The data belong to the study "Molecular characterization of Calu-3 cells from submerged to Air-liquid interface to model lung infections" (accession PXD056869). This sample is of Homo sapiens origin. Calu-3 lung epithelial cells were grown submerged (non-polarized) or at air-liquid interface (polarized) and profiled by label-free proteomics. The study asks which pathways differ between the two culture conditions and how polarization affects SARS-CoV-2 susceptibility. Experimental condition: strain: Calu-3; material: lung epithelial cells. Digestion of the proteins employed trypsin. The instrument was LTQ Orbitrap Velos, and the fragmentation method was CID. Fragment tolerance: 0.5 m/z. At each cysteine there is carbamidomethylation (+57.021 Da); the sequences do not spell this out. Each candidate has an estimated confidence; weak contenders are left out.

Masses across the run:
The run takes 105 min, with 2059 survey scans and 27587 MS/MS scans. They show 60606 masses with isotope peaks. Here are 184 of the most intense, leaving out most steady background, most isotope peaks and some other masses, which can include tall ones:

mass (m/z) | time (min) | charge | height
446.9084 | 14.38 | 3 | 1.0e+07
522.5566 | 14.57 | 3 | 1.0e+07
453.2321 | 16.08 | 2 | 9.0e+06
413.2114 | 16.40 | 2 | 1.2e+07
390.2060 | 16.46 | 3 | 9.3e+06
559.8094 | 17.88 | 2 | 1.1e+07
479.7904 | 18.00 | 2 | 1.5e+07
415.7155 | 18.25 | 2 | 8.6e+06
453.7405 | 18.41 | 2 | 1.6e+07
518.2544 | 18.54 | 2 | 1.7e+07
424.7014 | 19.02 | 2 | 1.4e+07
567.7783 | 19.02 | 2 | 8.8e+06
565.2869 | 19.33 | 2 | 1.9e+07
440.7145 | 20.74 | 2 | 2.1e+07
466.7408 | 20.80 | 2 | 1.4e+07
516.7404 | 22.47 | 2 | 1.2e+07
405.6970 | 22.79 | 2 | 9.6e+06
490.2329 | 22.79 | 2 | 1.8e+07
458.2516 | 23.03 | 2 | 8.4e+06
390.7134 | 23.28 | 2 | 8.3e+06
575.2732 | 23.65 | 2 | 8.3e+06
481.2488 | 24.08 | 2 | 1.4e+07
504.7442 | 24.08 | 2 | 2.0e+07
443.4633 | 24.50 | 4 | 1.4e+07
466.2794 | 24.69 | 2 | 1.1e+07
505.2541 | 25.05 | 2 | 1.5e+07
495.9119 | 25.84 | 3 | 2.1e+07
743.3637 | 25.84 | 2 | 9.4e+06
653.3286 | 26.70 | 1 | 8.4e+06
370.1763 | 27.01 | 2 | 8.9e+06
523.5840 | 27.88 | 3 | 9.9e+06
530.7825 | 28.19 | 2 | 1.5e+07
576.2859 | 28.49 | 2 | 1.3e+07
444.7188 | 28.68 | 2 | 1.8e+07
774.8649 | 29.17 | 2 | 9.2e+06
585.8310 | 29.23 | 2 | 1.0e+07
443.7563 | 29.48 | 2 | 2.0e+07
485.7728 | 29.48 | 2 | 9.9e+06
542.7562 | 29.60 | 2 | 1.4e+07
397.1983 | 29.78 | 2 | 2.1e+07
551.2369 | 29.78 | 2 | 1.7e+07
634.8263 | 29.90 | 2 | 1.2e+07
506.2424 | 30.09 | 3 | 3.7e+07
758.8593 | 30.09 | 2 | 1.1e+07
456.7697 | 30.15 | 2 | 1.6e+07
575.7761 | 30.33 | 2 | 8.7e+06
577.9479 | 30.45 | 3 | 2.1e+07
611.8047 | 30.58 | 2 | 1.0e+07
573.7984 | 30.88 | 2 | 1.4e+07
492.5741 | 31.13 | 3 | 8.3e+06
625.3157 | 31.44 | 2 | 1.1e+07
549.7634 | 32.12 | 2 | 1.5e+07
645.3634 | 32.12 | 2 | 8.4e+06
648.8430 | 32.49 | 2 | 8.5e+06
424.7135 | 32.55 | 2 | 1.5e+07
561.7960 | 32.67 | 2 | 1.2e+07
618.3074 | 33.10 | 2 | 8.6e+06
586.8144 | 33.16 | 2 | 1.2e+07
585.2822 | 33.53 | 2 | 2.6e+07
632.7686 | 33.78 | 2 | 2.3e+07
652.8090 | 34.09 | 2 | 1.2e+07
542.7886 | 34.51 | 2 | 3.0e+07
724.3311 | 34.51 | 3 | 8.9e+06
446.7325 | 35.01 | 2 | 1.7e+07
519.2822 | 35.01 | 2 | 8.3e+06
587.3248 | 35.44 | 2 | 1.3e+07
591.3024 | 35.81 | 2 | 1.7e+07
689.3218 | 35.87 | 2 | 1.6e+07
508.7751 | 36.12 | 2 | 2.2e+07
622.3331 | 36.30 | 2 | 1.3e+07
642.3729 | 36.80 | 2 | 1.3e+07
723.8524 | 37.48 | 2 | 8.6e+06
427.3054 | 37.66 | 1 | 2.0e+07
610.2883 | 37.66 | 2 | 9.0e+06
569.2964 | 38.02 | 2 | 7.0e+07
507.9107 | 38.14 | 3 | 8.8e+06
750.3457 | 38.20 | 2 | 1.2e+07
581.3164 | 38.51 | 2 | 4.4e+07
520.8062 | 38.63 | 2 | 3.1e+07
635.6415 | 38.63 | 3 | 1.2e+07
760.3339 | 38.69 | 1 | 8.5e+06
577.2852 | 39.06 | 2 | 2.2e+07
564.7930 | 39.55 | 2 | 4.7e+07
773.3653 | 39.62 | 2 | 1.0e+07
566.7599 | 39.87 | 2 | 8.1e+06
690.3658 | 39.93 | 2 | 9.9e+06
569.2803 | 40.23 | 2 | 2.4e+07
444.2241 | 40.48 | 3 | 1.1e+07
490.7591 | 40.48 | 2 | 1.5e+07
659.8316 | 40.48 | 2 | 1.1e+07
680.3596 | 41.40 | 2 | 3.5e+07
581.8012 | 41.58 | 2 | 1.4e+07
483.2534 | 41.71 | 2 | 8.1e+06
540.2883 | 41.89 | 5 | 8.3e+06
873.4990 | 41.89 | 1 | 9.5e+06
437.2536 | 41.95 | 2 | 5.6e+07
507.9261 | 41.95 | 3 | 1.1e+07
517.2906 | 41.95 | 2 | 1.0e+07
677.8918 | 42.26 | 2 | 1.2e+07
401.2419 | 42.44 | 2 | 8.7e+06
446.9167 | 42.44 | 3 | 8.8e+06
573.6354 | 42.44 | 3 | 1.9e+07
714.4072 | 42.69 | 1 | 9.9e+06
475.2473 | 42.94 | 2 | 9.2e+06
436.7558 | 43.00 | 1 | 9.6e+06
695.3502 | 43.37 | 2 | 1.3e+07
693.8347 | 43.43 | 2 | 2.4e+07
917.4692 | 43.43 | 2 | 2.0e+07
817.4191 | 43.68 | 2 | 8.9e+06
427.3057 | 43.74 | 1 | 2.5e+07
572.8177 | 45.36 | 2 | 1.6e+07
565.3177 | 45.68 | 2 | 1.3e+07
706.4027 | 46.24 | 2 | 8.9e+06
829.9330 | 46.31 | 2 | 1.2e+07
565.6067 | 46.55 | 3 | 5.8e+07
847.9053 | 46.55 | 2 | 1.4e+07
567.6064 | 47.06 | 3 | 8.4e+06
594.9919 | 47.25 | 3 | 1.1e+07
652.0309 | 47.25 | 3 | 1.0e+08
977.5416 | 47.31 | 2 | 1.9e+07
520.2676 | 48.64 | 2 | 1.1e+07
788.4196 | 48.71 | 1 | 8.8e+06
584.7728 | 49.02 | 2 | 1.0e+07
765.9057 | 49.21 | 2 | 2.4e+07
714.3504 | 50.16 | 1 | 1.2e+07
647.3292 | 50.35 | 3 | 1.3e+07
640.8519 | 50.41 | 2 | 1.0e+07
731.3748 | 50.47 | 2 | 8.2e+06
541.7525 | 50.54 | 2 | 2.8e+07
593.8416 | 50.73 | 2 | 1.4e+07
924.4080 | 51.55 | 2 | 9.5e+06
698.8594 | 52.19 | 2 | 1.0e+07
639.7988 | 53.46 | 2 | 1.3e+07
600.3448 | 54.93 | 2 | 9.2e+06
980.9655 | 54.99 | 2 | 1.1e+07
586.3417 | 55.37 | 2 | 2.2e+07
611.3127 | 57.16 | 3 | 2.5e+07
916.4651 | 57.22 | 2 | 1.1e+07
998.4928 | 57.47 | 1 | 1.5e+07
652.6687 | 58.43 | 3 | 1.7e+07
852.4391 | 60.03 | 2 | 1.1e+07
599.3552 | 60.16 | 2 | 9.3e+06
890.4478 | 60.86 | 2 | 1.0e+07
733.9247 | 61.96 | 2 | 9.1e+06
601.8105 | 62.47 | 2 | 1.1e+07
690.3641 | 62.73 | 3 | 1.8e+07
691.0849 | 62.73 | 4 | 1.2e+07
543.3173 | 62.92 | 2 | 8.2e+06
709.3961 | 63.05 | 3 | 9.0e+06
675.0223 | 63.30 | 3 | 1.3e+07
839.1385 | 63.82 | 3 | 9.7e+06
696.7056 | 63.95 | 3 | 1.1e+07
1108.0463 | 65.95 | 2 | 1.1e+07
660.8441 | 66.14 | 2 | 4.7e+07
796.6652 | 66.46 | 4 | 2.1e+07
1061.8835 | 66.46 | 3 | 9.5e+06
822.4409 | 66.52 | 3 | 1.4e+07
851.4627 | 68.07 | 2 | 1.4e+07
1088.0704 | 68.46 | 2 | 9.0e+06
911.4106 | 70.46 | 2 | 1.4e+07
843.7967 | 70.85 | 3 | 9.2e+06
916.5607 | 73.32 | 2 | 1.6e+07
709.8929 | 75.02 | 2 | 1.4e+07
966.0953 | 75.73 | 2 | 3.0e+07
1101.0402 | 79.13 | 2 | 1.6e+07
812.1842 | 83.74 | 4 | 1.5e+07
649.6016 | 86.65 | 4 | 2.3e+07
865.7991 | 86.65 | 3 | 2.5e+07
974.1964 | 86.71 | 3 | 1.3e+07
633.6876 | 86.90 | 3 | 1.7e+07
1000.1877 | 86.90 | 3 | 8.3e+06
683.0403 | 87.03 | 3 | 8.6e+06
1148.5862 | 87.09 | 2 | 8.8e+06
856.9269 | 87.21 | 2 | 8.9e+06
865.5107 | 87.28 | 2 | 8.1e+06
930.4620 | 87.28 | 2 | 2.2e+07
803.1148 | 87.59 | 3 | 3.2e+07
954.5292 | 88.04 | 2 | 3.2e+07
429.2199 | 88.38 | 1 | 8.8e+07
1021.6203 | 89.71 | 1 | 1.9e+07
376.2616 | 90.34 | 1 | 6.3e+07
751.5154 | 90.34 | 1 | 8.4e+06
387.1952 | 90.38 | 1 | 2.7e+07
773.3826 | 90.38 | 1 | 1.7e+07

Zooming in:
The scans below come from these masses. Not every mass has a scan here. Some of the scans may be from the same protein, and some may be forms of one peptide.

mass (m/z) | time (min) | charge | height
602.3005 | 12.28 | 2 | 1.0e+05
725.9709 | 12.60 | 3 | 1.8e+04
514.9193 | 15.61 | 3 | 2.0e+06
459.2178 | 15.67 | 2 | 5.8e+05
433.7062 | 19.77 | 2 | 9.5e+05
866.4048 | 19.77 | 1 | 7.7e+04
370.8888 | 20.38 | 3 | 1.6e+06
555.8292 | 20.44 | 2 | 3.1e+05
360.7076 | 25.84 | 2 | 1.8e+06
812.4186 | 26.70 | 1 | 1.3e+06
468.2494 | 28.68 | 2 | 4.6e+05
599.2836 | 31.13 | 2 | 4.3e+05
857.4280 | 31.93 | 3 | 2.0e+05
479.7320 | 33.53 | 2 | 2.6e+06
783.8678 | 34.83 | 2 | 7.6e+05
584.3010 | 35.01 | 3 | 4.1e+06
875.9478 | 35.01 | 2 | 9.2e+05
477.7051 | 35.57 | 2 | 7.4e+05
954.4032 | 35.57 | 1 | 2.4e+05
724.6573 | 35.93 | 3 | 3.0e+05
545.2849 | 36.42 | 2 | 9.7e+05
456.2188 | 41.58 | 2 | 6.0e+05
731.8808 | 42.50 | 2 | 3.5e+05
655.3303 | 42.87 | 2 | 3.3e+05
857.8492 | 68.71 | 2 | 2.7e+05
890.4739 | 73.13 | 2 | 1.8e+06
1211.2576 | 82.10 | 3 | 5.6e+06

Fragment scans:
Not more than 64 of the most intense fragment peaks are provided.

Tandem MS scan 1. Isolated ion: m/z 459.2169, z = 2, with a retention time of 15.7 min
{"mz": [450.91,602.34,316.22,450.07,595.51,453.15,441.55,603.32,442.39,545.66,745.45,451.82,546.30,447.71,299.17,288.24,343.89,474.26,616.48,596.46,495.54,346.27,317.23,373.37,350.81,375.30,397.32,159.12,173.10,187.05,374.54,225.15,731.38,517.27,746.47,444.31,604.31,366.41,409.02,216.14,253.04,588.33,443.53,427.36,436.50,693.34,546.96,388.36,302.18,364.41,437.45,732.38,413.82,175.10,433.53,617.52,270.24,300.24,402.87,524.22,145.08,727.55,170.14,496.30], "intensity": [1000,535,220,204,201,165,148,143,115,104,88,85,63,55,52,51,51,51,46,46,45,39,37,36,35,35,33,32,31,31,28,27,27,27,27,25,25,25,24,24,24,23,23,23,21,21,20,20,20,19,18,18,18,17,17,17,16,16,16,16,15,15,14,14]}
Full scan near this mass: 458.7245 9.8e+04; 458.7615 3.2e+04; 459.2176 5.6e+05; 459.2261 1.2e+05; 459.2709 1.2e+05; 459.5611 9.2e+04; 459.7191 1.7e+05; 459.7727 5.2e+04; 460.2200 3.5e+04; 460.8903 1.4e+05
Peak identities:
m/z 346.27: y3 +NGR
m/z 474.26: y4 +Q
m/z 602.34: y6 +GA
m/z 731.38: y7 +E
m/z 316.22: b2 +WE
m/z 373.37: b3 +G
m/z 444.31: b4 +A
m/z 288.24: a2
m/z 450.07: precursor-H2O^2
m/z 603.32: y6 iso1
Sequence: WEGAQNGR
Reliability: secure, 99%

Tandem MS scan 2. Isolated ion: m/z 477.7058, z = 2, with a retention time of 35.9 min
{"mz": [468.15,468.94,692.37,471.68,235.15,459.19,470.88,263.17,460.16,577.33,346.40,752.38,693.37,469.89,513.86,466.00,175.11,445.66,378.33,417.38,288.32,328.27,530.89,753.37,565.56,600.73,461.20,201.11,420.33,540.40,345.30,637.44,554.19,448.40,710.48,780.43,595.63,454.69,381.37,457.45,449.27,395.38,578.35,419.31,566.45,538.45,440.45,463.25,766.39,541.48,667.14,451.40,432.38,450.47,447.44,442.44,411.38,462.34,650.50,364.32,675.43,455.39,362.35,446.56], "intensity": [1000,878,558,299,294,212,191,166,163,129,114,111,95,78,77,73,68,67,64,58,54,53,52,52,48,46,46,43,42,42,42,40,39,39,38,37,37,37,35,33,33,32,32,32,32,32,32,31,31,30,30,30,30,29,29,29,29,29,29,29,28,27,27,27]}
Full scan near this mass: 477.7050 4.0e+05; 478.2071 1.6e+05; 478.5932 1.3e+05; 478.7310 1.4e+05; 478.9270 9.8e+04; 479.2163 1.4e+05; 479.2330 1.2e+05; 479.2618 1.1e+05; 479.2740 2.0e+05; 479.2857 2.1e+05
Peak identities:
m/z 175.11: y1 +R
m/z 288.32: y2 +L
m/z 417.38: y3 +E
m/z 577.33: y4 +C
m/z 692.37: y5 +D
m/z 263.17: b2 +DF
m/z 780.43: b6
m/z 235.15: a2
m/z 752.38: a6
m/z 578.35: y4 iso1
m/z 693.37: y5 iso1
Sequence: DFDCELR
Reliability: secure, 99%

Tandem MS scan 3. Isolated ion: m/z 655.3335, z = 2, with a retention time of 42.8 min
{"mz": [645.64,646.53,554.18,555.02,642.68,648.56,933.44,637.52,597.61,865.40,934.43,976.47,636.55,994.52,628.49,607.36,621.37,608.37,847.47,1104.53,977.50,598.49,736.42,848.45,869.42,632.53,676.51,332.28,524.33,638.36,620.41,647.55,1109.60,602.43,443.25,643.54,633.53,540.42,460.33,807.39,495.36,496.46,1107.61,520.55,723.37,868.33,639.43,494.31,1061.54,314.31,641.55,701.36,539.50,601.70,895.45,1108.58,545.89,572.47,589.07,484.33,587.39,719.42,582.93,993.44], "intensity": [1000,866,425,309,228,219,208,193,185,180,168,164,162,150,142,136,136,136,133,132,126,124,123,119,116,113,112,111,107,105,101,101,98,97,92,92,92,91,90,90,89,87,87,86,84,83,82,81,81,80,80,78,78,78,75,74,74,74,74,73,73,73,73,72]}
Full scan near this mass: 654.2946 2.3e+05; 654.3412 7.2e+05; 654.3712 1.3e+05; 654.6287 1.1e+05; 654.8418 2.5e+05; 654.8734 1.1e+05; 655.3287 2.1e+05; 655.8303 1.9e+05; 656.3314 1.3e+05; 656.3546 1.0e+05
Peak identities:
m/z 524.33: y4
m/z 621.37: y5 +P
m/z 895.45: y7 +NC
m/z 1109.60: y9 +TI
m/z 933.44: b8
m/z 1061.54: b9 +K
Sequence: TVTINCPFKTE
Reliability: probable, 95%

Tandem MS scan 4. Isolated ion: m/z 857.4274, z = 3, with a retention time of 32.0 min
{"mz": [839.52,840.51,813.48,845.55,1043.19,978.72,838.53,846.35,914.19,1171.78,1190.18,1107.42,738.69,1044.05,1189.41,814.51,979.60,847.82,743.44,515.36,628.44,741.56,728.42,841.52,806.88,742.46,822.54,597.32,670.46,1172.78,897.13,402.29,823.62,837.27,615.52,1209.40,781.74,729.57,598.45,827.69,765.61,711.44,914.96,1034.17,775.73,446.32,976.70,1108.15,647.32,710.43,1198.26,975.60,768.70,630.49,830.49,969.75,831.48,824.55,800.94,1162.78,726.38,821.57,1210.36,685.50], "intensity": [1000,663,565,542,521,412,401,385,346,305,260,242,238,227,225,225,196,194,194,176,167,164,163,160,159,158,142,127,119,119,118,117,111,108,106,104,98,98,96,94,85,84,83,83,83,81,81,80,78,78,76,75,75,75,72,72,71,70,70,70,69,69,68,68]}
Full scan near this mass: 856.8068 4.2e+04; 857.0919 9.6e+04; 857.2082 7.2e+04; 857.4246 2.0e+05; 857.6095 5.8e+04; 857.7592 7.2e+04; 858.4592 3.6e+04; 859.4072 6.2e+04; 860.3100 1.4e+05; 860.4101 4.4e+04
Peak identities:
m/z 446.32: y3 +RDR
m/z 806.88: y13^2
m/z 914.19: y15^2 +TN
m/z 978.72: y16^2 +E
m/z 1043.19: y17^2 +E
m/z 1107.42: y18^2 +K
m/z 1171.78: y19^2 +E
m/z 743.44: b6
m/z 597.32: b5-NH3
m/z 726.38: b6-NH3
Sequence: QVEKEETNEIQVVNEEPQ(deam)RDR
Reliability: outside chance, 35%
Competing matches: QVEKEETNEIQVVNEEPQRDR with an M+1 precursor (outside chance, 30%); QVEKEETNEIQVVN(deam)EEPQRDR (outside chance, 25%)

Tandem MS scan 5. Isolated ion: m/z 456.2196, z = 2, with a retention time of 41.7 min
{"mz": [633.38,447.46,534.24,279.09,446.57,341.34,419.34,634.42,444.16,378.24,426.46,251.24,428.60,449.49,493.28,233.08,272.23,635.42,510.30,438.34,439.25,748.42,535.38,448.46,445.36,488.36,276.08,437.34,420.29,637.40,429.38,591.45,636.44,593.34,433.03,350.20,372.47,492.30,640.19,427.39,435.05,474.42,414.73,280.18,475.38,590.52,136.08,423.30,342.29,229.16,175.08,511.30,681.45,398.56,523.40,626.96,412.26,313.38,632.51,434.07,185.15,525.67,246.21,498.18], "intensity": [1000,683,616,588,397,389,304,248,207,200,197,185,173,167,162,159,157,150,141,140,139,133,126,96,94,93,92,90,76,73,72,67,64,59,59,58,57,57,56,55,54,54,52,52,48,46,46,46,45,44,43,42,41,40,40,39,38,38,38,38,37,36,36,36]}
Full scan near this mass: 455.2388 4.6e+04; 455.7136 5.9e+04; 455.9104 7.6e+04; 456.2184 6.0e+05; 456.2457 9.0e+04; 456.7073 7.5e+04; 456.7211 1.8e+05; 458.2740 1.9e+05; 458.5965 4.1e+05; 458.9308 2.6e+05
Peak identities:
m/z 175.08: y1 +R
m/z 272.23: y2 +P
m/z 419.34: y3 +F
m/z 534.24: y4 +D
m/z 633.38: y5 +V
m/z 748.42: y6 +D
m/z 279.09: b2 +YD
m/z 378.24: b3 +V
m/z 493.28: b4 +D
m/z 251.24: a2
m/z 350.20: a3
m/z 447.46: precursor-H2O^2
m/z 420.29: y3 iso1
m/z 535.38: y4 iso1
m/z 634.42: y5 iso1
Sequence: YDVDFPR
Reliability: secure, 99%

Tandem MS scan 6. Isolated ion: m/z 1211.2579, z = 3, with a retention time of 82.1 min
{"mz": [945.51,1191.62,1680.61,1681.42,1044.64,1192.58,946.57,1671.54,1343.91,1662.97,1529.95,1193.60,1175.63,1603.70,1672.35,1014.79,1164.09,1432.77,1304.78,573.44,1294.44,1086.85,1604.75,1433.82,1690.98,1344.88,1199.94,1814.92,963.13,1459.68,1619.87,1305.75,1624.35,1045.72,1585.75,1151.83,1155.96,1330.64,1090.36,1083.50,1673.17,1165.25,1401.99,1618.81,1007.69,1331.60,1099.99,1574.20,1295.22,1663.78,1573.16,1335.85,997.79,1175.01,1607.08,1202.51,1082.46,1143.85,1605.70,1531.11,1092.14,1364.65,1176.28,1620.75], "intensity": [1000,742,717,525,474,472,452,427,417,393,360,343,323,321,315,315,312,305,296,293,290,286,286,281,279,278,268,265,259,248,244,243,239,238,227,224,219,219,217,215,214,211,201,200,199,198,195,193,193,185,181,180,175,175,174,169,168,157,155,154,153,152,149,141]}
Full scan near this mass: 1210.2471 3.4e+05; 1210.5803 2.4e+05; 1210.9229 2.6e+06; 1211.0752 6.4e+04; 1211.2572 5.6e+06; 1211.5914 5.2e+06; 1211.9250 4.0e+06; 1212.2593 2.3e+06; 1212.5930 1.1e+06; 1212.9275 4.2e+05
Peak identities:
m/z 573.44: y5
m/z 945.51: y8 +NEE
m/z 1044.64: y9 +V
m/z 1191.62: y10 +F
m/z 1304.78: y11 +L
m/z 1432.77: y12 +Q
m/z 1618.81: y13 +W
m/z 1014.79: y17^2
m/z 1086.85: y19^2 +GS
m/z 1335.85: y23^2
m/z 1364.65: y24^2 +G
m/z 1202.51: b11
m/z 1330.64: b12 +Q
m/z 1459.68: b13 +E
m/z 1603.70: b15 +GS
m/z 1099.99: b20^2
m/z 1164.09: b21^2 +Q
m/z 1294.44: b23^2 +LF
m/z 1343.91: b24^2 +V
m/z 1529.95: b27^2 +NEE
m/z 1573.16: b28^2 +S
m/z 1680.61: b30^2 +TI
m/z 1585.75: b15-H2O
m/z 1671.54: b30-H2O^2
m/z 946.57: y8 iso1
m/z 1045.72: y9 iso1
m/z 1192.58: y10 iso1
m/z 1305.75: y11 iso1
m/z 1331.60: b12 iso1
m/z 1433.82: y12 iso1
m/z 1604.75: b15 iso1
m/z 1619.87: y13 iso1
Sequence: YLCGAHSDGQLQEGSPIQAWQLFVNEESTIPR with an M+1 precursor
Reliability: favoured, 75%
Competing matches: YLCGAHSDGQLQEGSPIQAWQ(deam)LFVNEESTIPR (outside chance, 5%)

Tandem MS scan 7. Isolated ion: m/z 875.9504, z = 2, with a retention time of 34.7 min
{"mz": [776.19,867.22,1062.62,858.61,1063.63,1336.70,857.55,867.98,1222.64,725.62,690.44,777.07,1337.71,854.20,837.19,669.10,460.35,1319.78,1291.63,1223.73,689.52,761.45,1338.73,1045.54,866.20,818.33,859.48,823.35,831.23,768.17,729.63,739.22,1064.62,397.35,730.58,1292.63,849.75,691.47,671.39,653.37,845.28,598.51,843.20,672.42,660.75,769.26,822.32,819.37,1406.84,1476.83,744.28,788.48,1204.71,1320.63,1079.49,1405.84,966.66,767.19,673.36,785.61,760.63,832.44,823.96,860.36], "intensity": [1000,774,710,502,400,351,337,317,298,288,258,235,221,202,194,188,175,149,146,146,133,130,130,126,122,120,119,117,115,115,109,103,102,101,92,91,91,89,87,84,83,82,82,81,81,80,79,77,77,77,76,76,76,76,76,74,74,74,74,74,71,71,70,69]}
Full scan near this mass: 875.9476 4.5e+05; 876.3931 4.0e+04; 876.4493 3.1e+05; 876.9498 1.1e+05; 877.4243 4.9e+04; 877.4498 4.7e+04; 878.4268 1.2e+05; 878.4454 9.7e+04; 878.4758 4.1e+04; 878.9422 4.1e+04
Peak identities:
m/z 460.35: y4
m/z 690.44: y6 +TE
m/z 1062.62: y9 +PFK
m/z 1222.64: y10 +C
m/z 1336.70: y11 +N
m/z 669.10: y11^2
m/z 725.62: y12^2 +I
m/z 776.19: y13^2 +T
m/z 689.52: b6
m/z 1291.63: b11
m/z 1405.84: b12 +N
m/z 1476.83: b13 +A
m/z 1204.71: y10-H2O
m/z 397.35: b4-H2O
m/z 671.39: b6-H2O
m/z 867.22: precursor-H2O^2
m/z 691.47: y6 iso1
m/z 1063.63: y9 iso1
m/z 1223.73: y10 iso1
m/z 1292.63: b11 iso1
m/z 1337.71: y11 iso1
m/z 1406.84: b12 iso1
Sequence: TVTINCPFKTENAQK
Reliability: secure, 99%

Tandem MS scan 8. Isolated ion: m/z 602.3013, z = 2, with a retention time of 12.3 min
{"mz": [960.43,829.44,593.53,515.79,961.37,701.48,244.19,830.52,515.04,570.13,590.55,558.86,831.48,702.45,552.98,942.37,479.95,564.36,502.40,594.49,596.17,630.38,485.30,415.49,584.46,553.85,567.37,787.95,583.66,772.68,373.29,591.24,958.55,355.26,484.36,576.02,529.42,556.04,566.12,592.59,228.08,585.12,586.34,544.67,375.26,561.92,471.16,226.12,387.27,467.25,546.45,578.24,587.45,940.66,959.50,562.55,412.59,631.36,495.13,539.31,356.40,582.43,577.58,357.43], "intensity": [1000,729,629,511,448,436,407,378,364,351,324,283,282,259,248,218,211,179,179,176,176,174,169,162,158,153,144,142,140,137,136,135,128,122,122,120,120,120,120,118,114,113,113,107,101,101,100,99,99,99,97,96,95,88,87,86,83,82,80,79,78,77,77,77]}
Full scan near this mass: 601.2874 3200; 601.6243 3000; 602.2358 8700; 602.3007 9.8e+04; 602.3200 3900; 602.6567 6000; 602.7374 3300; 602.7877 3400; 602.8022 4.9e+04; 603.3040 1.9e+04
Peak identities:
m/z 244.19: y2 +PK
m/z 373.29: y3 +E
m/z 502.40: y4 +E
m/z 630.38: y5 +K
m/z 701.48: y6 +A
m/z 829.44: y8 +GA
m/z 415.49: y8^2
m/z 958.55: y9 +E
m/z 479.95: y9^2
m/z 558.86: y11^2 +SA
m/z 375.26: b4
m/z 960.43: b10
m/z 355.26: y3-H2O
m/z 228.08: b3-H2O
m/z 485.30: b6-H2O or y4-NH3
m/z 593.53: precursor-H2O^2
m/z 631.36: y5 iso1
m/z 830.52: y8 iso1
m/z 959.50: y9 iso1
m/z 961.37: b10 iso1
Sequence: SSAEGAAKEEPK
Reliability: secure, 99%

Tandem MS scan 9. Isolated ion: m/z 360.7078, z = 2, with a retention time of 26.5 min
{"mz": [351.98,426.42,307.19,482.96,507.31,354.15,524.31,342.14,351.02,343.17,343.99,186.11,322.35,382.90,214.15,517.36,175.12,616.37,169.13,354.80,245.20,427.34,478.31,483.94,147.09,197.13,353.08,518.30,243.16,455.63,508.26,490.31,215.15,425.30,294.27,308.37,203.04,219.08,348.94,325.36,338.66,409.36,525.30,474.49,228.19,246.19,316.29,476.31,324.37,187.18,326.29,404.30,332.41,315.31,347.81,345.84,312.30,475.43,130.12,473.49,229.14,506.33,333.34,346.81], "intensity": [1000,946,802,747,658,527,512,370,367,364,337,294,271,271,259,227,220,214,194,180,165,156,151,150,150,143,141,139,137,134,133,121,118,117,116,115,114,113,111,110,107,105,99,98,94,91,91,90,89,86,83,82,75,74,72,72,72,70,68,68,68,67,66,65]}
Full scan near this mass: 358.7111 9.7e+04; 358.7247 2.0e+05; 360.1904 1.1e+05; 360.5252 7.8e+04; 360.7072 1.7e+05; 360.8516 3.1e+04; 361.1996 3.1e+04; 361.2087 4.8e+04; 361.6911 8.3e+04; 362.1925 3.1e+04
Peak identities:
m/z 147.09: y1 +K
m/z 294.27: y2 +F
m/z 478.31: y4 +IA
m/z 186.11: b2 +NA
m/z 243.16: b3 +G
m/z 130.12: y1-NH3
m/z 169.13: b2-NH3
m/z 351.98: precursor-H2O^2
Sequence: NAGIAFK
Reliability: probable, 90%

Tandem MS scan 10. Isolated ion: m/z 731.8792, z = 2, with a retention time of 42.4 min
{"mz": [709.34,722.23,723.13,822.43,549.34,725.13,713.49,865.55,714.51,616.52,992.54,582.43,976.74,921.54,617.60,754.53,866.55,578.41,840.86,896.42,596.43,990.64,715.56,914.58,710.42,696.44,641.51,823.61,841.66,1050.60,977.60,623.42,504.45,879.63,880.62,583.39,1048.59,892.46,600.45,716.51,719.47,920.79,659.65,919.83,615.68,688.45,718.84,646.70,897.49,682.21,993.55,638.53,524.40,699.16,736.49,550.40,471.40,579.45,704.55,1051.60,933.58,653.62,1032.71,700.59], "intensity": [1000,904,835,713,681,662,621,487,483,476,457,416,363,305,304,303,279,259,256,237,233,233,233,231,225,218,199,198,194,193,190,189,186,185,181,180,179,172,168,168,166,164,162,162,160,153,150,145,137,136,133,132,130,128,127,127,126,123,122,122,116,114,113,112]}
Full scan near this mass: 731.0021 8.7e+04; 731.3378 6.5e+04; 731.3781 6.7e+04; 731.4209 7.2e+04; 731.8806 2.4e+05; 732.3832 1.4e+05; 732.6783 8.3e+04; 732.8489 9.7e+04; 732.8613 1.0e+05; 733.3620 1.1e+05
Peak identities:
m/z 549.34: y4
m/z 709.34: y5 +C
m/z 822.43: y6 +L
m/z 921.54: y7 +V
m/z 992.54: y8 +A
m/z 471.40: b6
m/z 641.51: b8 +AV
m/z 754.53: b9 +L
m/z 914.58: b10 +C
m/z 623.42: b8-H2O
m/z 736.49: b9-H2O
m/z 550.40: y4 iso1
m/z 710.42: y5 iso1
m/z 823.61: y6 iso1
Sequence: VAGGSVAVLCPYNR
Reliability: secure, 99%

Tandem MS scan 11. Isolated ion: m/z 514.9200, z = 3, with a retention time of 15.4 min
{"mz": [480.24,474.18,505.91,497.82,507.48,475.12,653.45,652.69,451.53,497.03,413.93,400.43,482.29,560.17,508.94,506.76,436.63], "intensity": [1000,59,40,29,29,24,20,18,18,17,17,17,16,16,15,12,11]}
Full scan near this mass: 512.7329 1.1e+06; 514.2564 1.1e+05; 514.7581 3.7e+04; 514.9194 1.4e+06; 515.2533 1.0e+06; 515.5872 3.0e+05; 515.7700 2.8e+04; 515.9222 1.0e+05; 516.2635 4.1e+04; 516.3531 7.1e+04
Peak identities: no assignments
Sequence: unknown

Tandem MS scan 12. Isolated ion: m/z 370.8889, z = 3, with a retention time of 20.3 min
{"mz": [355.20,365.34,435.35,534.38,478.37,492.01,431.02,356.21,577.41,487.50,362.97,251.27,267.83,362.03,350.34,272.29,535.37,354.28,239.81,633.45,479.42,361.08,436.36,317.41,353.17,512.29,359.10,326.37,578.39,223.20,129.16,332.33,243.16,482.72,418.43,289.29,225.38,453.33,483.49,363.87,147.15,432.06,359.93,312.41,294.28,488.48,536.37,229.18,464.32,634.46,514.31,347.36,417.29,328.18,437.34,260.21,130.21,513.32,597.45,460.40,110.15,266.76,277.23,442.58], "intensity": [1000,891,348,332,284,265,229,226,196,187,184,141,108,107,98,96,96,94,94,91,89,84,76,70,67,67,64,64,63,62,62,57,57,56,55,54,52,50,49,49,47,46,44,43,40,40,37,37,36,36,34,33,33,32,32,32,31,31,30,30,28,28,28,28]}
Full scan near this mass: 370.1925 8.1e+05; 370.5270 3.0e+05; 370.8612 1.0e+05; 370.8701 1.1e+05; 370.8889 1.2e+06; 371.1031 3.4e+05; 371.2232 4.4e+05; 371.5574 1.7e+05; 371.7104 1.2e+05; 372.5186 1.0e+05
Peak identities:
m/z 147.15: y1 +K
m/z 435.35: y3 +CK
m/z 534.38: y4 +V
m/z 267.83: y4^2
m/z 633.45: y5 +V
m/z 431.02: y7^2 +VQ
m/z 487.50: y8^2 +I
m/z 251.27: b2 +HI
m/z 350.34: b3 +V
m/z 478.37: b4 +Q
m/z 239.81: b4^2
m/z 577.41: b5 +V
m/z 289.29: b5^2
m/z 417.29: y3-H2O
m/z 332.33: b3-H2O
m/z 223.20: a2
m/z 365.34: precursor-H2O^3
m/z 436.36: y3 iso1
m/z 479.42: b4 iso1
m/z 535.37: y4 iso1
m/z 578.39: b5 iso1
m/z 634.46: y5 iso1
Sequence: HIVQVVCKK
Reliability: secure, 99%

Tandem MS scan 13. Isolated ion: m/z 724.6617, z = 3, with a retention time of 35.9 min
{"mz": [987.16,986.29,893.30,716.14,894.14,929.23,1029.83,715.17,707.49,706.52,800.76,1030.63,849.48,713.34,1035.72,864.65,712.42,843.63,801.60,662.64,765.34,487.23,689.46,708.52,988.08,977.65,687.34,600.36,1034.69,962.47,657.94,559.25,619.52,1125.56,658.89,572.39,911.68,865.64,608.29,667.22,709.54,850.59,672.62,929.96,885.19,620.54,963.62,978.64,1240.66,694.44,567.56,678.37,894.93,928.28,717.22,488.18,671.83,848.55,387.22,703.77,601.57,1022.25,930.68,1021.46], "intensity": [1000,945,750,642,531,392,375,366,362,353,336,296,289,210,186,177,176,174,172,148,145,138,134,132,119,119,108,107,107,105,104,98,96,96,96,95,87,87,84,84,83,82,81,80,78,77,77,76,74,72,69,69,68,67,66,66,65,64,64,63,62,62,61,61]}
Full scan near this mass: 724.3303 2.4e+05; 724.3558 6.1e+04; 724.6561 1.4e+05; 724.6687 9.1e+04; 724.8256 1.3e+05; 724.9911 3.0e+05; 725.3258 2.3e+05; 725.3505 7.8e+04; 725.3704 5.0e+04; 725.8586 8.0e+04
Peak identities:
m/z 662.64: y12^2
m/z 800.76: y14^2 +YL
m/z 893.30: y16^2 +GQ
m/z 929.23: y17^2 +A
m/z 986.29: y18^2 +D
m/z 1029.83: y19^2 +S
m/z 687.34: y19^3
m/z 387.22: b4
m/z 848.55: b8
m/z 977.65: y18-H2O^2
m/z 572.39: b6 or y5-H2O
Sequence: LSDAGQYLCQ(deam)AGDDSNSNKK
Reliability: outside chance, 35%
Competing matches: LSDAGQYLCQAGDDSN(deam)SNKK (outside chance, 25%); LSDAGQYLCQAGDDSNSN(deam)KK (outside chance, 25%)
Localization is not certain.

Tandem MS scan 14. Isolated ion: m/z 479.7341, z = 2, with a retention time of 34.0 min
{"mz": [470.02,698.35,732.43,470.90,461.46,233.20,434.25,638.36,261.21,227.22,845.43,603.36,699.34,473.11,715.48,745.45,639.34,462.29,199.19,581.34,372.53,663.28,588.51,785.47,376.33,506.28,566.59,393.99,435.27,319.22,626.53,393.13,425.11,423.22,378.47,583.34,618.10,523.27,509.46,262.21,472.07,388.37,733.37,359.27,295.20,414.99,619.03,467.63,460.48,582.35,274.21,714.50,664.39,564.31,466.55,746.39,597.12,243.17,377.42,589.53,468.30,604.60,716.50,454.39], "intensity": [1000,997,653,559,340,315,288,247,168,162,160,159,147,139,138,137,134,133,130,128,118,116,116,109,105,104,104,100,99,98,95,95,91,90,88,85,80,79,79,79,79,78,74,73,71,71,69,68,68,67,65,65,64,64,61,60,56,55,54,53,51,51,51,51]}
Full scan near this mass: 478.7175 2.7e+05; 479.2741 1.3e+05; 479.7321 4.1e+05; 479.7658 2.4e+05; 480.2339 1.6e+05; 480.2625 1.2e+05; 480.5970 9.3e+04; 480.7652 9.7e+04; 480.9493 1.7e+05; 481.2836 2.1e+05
Peak identities:
m/z 261.21: y2 +IE
m/z 376.33: y3 +D
m/z 715.48: y6 +PEL
m/z 583.34: b5
m/z 698.35: b6 +D
m/z 243.17: y2-H2O
m/z 699.34: b6 iso1
m/z 716.50: y6 iso1
Sequence: WGPELDIE
Reliability: favoured, 80%

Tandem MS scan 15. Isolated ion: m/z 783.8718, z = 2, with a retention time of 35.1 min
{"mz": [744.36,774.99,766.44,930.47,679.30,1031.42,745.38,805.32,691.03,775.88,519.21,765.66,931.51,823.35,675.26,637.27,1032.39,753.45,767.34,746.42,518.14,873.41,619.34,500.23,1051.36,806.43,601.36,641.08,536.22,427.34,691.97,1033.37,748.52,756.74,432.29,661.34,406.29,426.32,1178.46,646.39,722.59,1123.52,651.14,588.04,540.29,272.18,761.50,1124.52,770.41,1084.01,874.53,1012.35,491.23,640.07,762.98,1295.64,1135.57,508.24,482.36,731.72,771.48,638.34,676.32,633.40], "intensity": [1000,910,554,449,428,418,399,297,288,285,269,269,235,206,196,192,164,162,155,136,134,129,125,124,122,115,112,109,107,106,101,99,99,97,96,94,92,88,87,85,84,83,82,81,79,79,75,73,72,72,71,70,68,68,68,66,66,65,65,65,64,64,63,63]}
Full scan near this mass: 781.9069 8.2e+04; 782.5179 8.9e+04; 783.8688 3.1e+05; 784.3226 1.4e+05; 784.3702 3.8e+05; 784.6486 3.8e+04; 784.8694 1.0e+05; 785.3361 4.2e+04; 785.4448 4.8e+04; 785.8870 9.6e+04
Peak identities:
m/z 272.18: y2 +PR
m/z 432.29: y3 +C
m/z 744.36: y6 +PNT
m/z 873.41: y7 +E
m/z 930.47: y8 +G
m/z 1031.42: y9 +T
m/z 1178.46: y10 +F
m/z 691.03: y12^2 +TT
m/z 536.22: b5
m/z 637.27: b6 +T
m/z 823.35: b8 +GE
m/z 1135.57: b11 +PNT
m/z 1295.64: b12 +C
m/z 619.34: b6-H2O
m/z 805.32: b8-H2O
m/z 508.24: a5
m/z 774.99: precursor-H2O^2
m/z 638.34: b6 iso1
m/z 745.38: y6 iso1
m/z 806.43: b8-H2O iso1
m/z 874.53: y7 iso1
m/z 931.51: y8 iso1
m/z 1032.39: y9 iso1
Sequence: SVTTFTGEPNTCPR
Reliability: secure, 99%

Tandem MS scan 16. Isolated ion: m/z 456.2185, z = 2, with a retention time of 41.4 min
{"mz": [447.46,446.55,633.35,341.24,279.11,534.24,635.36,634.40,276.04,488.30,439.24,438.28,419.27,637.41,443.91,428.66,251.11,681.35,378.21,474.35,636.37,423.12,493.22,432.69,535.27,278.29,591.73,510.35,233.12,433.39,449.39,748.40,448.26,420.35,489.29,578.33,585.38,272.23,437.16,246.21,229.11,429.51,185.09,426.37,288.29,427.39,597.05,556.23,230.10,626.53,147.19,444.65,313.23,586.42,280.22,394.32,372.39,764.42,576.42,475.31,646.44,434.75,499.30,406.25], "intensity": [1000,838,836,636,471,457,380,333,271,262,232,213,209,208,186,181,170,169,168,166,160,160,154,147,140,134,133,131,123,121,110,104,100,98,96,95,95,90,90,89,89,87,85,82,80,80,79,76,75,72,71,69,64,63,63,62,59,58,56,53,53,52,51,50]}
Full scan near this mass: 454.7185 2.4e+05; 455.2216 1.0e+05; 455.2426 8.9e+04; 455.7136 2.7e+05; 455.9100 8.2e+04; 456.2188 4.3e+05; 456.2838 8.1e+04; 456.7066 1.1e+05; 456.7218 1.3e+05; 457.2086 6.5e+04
The same precursor as scan 5 and at about the same time. The peaks in common include that scan's b2, b3, b4, y2, y3, y4, y5 and y6.
Peak identities:
m/z 272.23: y2 +PR
m/z 419.27: y3 +F
m/z 534.24: y4 +D
m/z 633.35: y5 +V
m/z 748.40: y6 +D
m/z 279.11: b2 +YD
m/z 378.21: b3 +V
m/z 493.22: b4 +D
m/z 251.11: a2
m/z 447.46: precursor-H2O^2
m/z 535.27: y4 iso1
m/z 634.40: y5 iso1
Sequence: YDVDFPR
Reliability: secure, 99%

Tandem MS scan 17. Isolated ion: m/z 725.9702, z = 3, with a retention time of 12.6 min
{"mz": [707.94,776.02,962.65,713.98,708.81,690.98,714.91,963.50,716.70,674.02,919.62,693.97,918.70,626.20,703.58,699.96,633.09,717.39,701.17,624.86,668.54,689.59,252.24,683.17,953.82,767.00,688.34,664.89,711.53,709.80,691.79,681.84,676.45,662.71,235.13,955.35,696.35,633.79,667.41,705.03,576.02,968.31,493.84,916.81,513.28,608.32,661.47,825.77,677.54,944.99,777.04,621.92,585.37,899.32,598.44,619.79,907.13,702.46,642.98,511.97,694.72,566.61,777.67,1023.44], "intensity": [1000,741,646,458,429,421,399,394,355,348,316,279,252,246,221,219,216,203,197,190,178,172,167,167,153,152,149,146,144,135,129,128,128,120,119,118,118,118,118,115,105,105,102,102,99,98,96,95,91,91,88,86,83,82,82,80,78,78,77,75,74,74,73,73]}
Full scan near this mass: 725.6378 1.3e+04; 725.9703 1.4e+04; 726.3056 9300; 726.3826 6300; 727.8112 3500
Peak identities:
m/z 576.02: y9^2
m/z 711.53: y11^2 +RD
m/z 776.02: y12^2 +E
m/z 962.65: y16^2
m/z 252.24: b2 +NH
m/z 513.28: b9^2
m/z 699.96: b12^2 +EED
m/z 907.13: b15^2 +EER
m/z 566.61: y9-H2O^2
m/z 702.46: y11-H2O^2
m/z 235.13: b2-NH3
m/z 690.98: b12-H2O^2
Sequence: NHSGNDERDEEDEERESK with an M+1 precursor
Reliability: probable, 85%

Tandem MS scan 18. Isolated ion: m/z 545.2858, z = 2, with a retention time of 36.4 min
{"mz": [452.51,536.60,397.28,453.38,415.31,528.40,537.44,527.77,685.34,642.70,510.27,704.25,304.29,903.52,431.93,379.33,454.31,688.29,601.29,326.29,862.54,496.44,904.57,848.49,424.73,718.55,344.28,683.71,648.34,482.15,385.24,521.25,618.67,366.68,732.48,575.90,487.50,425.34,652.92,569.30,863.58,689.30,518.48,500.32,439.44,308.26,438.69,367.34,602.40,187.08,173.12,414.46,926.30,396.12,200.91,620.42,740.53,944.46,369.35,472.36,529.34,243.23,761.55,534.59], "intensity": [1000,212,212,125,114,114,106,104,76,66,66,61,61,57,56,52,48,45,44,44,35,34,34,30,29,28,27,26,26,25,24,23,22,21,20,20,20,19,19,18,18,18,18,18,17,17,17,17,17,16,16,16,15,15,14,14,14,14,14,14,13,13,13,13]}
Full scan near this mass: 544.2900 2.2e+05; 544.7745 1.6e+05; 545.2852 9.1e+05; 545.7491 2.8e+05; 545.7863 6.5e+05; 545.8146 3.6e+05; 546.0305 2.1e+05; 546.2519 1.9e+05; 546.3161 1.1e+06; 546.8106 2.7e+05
Peak identities: no assignments
Sequence: unidentified

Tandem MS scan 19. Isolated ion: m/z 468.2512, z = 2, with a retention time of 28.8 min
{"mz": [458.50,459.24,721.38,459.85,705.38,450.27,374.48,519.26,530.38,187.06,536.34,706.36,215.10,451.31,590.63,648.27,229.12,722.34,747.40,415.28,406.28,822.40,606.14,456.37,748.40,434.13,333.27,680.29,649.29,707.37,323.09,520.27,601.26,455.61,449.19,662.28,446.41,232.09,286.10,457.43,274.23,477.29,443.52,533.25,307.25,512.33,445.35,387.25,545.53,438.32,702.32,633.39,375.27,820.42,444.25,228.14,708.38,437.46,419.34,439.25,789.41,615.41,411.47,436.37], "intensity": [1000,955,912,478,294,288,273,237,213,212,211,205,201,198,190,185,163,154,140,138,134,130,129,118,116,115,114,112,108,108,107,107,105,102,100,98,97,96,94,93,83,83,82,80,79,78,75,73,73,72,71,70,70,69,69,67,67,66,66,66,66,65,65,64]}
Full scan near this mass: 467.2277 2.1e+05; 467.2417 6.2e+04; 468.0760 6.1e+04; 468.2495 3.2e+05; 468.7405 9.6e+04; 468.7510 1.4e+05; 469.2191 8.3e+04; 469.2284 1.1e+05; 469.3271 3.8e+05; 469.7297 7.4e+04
Peak identities:
m/z 307.25: y2 +CK
m/z 406.28: y3 +V
m/z 519.26: y4 +L
m/z 721.38: y6 +DS
m/z 822.40: y7 +T
m/z 215.10: b2 +LT
m/z 530.38: b5 +DSL
m/z 789.41: b7 +VC
m/z 512.33: b5-H2O
m/z 187.06: a2
m/z 459.24: precursor-H2O^2
m/z 520.27: y4 iso1
m/z 722.34: y6 iso1
Sequence: LTDSLVCK
Reliability: secure, 99%

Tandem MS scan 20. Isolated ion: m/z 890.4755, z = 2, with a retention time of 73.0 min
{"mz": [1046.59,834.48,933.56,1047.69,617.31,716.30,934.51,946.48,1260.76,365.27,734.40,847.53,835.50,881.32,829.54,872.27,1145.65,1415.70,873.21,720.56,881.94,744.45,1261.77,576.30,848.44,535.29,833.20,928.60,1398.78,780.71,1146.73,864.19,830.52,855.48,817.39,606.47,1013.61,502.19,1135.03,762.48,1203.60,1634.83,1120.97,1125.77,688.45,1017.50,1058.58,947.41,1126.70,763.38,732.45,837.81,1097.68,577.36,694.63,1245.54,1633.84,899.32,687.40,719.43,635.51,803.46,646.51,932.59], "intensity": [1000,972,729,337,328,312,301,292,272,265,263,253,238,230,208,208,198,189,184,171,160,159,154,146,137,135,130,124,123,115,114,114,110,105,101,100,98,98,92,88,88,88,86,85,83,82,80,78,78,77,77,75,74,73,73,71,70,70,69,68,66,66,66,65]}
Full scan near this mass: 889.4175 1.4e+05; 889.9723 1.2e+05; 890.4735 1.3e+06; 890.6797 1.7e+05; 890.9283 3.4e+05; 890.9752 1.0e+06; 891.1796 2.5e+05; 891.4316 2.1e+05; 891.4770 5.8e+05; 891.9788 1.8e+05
Peak identities:
m/z 365.27: y3 +AFK
m/z 535.29: y5 +GI
m/z 606.47: y6 +A
m/z 720.56: y7 +N
m/z 834.48: y8 +N
m/z 933.56: y9 +V
m/z 1046.59: y10 +L
m/z 1145.65: y11 +V
m/z 1260.76: y12 +D
m/z 687.40: y13^2 +L
m/z 744.45: y15^2 +GG
m/z 635.51: b6
m/z 734.40: b7 +V
m/z 847.53: b8 +L
m/z 946.48: b9 +V
m/z 1245.54: b12 +NNA
m/z 1415.70: b14 +GI
m/z 502.19: b5-H2O
m/z 617.31: b6-H2O
m/z 829.54: b8-H2O
m/z 928.60: b9-H2O
m/z 1398.78: b14-NH3
m/z 716.30: b7-H2O or y14^2
m/z 881.32: precursor-H2O^2
m/z 830.52: b8-H2O iso1
m/z 835.50: y8 iso1
m/z 848.44: b8 iso1
m/z 934.51: y9 iso1
m/z 947.41: b9 iso1
m/z 1047.69: y10 iso1
m/z 1146.73: y11 iso1
m/z 1261.77: y12 iso1
Sequence: EYGGLDVLVNNAGIAFK
Reliability: secure, 99%

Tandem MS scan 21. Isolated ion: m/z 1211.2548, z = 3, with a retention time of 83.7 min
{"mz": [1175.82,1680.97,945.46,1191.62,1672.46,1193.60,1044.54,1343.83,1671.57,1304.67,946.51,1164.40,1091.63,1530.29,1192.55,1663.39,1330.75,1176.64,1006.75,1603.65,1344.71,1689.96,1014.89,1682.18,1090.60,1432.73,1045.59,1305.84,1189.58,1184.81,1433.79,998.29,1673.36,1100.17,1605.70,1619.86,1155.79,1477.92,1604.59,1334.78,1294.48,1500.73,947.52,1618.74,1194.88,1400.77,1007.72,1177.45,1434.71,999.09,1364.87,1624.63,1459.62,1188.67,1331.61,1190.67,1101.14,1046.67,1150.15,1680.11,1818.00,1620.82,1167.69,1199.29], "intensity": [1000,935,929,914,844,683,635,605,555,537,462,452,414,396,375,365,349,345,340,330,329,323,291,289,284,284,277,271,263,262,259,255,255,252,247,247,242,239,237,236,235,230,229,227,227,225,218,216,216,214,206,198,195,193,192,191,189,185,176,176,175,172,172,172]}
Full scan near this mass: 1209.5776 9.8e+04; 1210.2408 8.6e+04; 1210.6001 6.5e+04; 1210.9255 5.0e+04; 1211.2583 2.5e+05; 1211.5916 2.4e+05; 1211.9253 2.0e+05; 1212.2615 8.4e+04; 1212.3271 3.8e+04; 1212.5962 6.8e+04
Peak identities:
m/z 945.46: y8
m/z 1044.54: y9 +V
m/z 1191.62: y10 +F
m/z 1304.67: y11 +L
m/z 1432.73: y12 +Q
m/z 1618.74: y13 +W
m/z 1689.96: y14 +A
m/z 1818.00: y15 +Q
m/z 1014.89: y17^2 +PI
m/z 1364.87: y24^2
m/z 1164.40: b21^2
m/z 1294.48: b23^2 +LF
m/z 1530.29: b27^2
m/z 1680.97: b30^2 +STI
m/z 1091.63: b20-H2O^2
m/z 946.51: y8 iso1
m/z 1045.59: y9 iso1
m/z 1192.55: y10 iso1
m/z 1305.84: y11 iso1
m/z 1433.79: y12 iso1
m/z 1619.86: y13 iso1
Sequence: YLCGAHSDGQ(deam)LQEGSPIQAWQLFVNEESTIPR
Reliability: outside chance, 30%
Competing matches: YLCGAHSDGQLQEGSPIQAWQLFVNEESTIPR with an M+1 precursor (outside chance, 25%); YLCGAHSDGQLQ(deam)EGSPIQAWQLFVNEESTIPR (outside chance, 15%); YLCGAHSDGQLQEGSPIQ(deam)AWQLFVNEESTIPR (outside chance, 15%)

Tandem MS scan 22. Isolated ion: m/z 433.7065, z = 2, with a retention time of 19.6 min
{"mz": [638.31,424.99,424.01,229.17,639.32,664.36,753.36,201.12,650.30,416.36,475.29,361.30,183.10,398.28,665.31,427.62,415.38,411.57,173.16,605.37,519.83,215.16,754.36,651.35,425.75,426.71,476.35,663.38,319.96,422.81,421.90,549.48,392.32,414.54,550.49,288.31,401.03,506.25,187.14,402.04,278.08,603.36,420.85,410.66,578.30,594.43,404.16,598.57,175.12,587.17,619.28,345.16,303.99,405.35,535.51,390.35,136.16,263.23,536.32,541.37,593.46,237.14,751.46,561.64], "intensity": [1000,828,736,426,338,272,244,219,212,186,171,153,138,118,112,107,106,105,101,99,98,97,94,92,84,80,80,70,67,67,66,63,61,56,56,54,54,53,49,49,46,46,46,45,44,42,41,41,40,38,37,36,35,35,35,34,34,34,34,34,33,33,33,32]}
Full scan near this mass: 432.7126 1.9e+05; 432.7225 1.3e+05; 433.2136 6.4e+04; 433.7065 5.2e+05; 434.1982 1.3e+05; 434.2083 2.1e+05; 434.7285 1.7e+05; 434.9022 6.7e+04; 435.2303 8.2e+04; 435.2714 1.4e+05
Peak identities:
m/z 175.12: y1 +R
m/z 361.30: y3 +GE
m/z 475.29: y4 +N
m/z 638.31: y5 +Y
m/z 753.36: y6 +D
m/z 229.17: b2 +ID
m/z 392.32: b3 +Y
m/z 506.25: b4 +N
m/z 201.12: a2
m/z 664.36: a6
m/z 424.99: precursor-H2O^2
m/z 136.16: imm(Y)
m/z 639.32: y5 iso1
m/z 754.36: y6 iso1
Sequence: IDYNGER
Reliability: secure, 99%

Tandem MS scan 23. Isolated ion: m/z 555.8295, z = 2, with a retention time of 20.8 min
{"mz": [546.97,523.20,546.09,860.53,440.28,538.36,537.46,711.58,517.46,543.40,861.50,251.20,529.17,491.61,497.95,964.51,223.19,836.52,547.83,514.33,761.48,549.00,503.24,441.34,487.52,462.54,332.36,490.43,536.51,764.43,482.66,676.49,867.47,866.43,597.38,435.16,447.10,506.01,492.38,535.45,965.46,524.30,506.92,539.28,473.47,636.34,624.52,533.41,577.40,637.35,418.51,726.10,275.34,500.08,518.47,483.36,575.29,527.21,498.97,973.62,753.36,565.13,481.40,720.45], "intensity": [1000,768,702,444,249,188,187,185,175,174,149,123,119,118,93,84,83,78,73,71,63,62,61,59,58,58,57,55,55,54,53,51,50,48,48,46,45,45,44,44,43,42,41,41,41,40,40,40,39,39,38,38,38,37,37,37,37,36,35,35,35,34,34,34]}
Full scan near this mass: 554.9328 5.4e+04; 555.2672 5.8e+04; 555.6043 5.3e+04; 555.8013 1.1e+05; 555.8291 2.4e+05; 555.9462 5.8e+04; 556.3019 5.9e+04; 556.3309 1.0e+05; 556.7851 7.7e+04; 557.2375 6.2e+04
Peak identities:
m/z 275.34: y2 +KK
m/z 761.48: y6
m/z 860.53: y7 +V
m/z 973.62: y8 +I
m/z 251.20: b2 +HI
m/z 577.40: b5 +VQV
m/z 676.49: b6 +V
m/z 836.52: b7 +C
m/z 964.51: b8 +K
m/z 223.19: a2
m/z 546.97: precursor-H2O^2
m/z 861.50: y7 iso1
m/z 965.46: b8 iso1
Sequence: HIVQVVCKK
Reliability: secure, 99%

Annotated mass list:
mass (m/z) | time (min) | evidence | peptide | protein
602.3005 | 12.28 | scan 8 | SSAEGAAKEEPK | HMGN1
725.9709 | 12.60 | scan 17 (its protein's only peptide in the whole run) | NHSGNDERDEEDEERESK with an M+1 precursor | PHF6 (rests on one peptide)
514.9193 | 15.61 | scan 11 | not assigned | -
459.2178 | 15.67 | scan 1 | WEGAQNGR | PIGR
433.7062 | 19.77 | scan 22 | IDYNGER | P4HB
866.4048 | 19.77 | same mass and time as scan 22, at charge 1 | IDYNGER | P4HB
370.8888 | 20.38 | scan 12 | HIVQVVCKK | CLIC1
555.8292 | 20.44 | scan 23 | HIVQVVCKK | CLIC1
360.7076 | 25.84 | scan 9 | NAGIAFK | CBR1
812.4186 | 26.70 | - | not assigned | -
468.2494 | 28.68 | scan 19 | LTDSLVCK | EEF2
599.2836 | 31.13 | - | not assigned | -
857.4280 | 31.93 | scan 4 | QVEKEETNEIQVVNEEPQ(deam)RDR (modification uncertain) | GOLM1
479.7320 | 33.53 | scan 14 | WGPELDIE (uncertain) | SMG1, if the peptide is right
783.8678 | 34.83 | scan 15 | SVTTFTGEPNTCPR | CRIP2
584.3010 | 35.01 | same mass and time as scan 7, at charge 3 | TVTINCPFKTENAQK | PIGR
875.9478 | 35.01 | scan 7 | TVTINCPFKTENAQK | PIGR
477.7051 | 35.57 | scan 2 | DFDCELR | HNRNPK
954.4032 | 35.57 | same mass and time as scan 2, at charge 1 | DFDCELR | HNRNPK
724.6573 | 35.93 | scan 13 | LSDAGQYLCQ(deam)AGDDSNSNKK (only a guess) | PIGR, if the peptide is right
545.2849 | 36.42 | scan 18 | not assigned | -
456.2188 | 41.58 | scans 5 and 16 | YDVDFPR | GFPT1 (or a close relative)
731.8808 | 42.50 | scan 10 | VAGGSVAVLCPYNR | PIGR
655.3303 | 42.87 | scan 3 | TVTINCPFKTE | PIGR
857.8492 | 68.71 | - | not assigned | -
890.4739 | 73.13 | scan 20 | EYGGLDVLVNNAGIAFK | CBR1
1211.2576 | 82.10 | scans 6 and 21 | YLCGAHSDGQLQEGSPIQAWQLFVNEESTIPR with an M+1 precursor (uncertain) | PIGR, if the peptide is right

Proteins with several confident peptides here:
- Scans 1, 3, 7, 10 and 21: 5 peptides of Polymeric immunoglobulin receptor (PIGR, P01833). These scans cover residues 147-161, 323-354, 362-375 and 387-394 of its 764 residues. Scans 6 and 13 may belong here too.
- Scans 9 and 20: 2 peptides of Carbonyl reductase [NADPH] 1 (CBR1, P16152). These scans cover residues 80-96 of its 277 residues.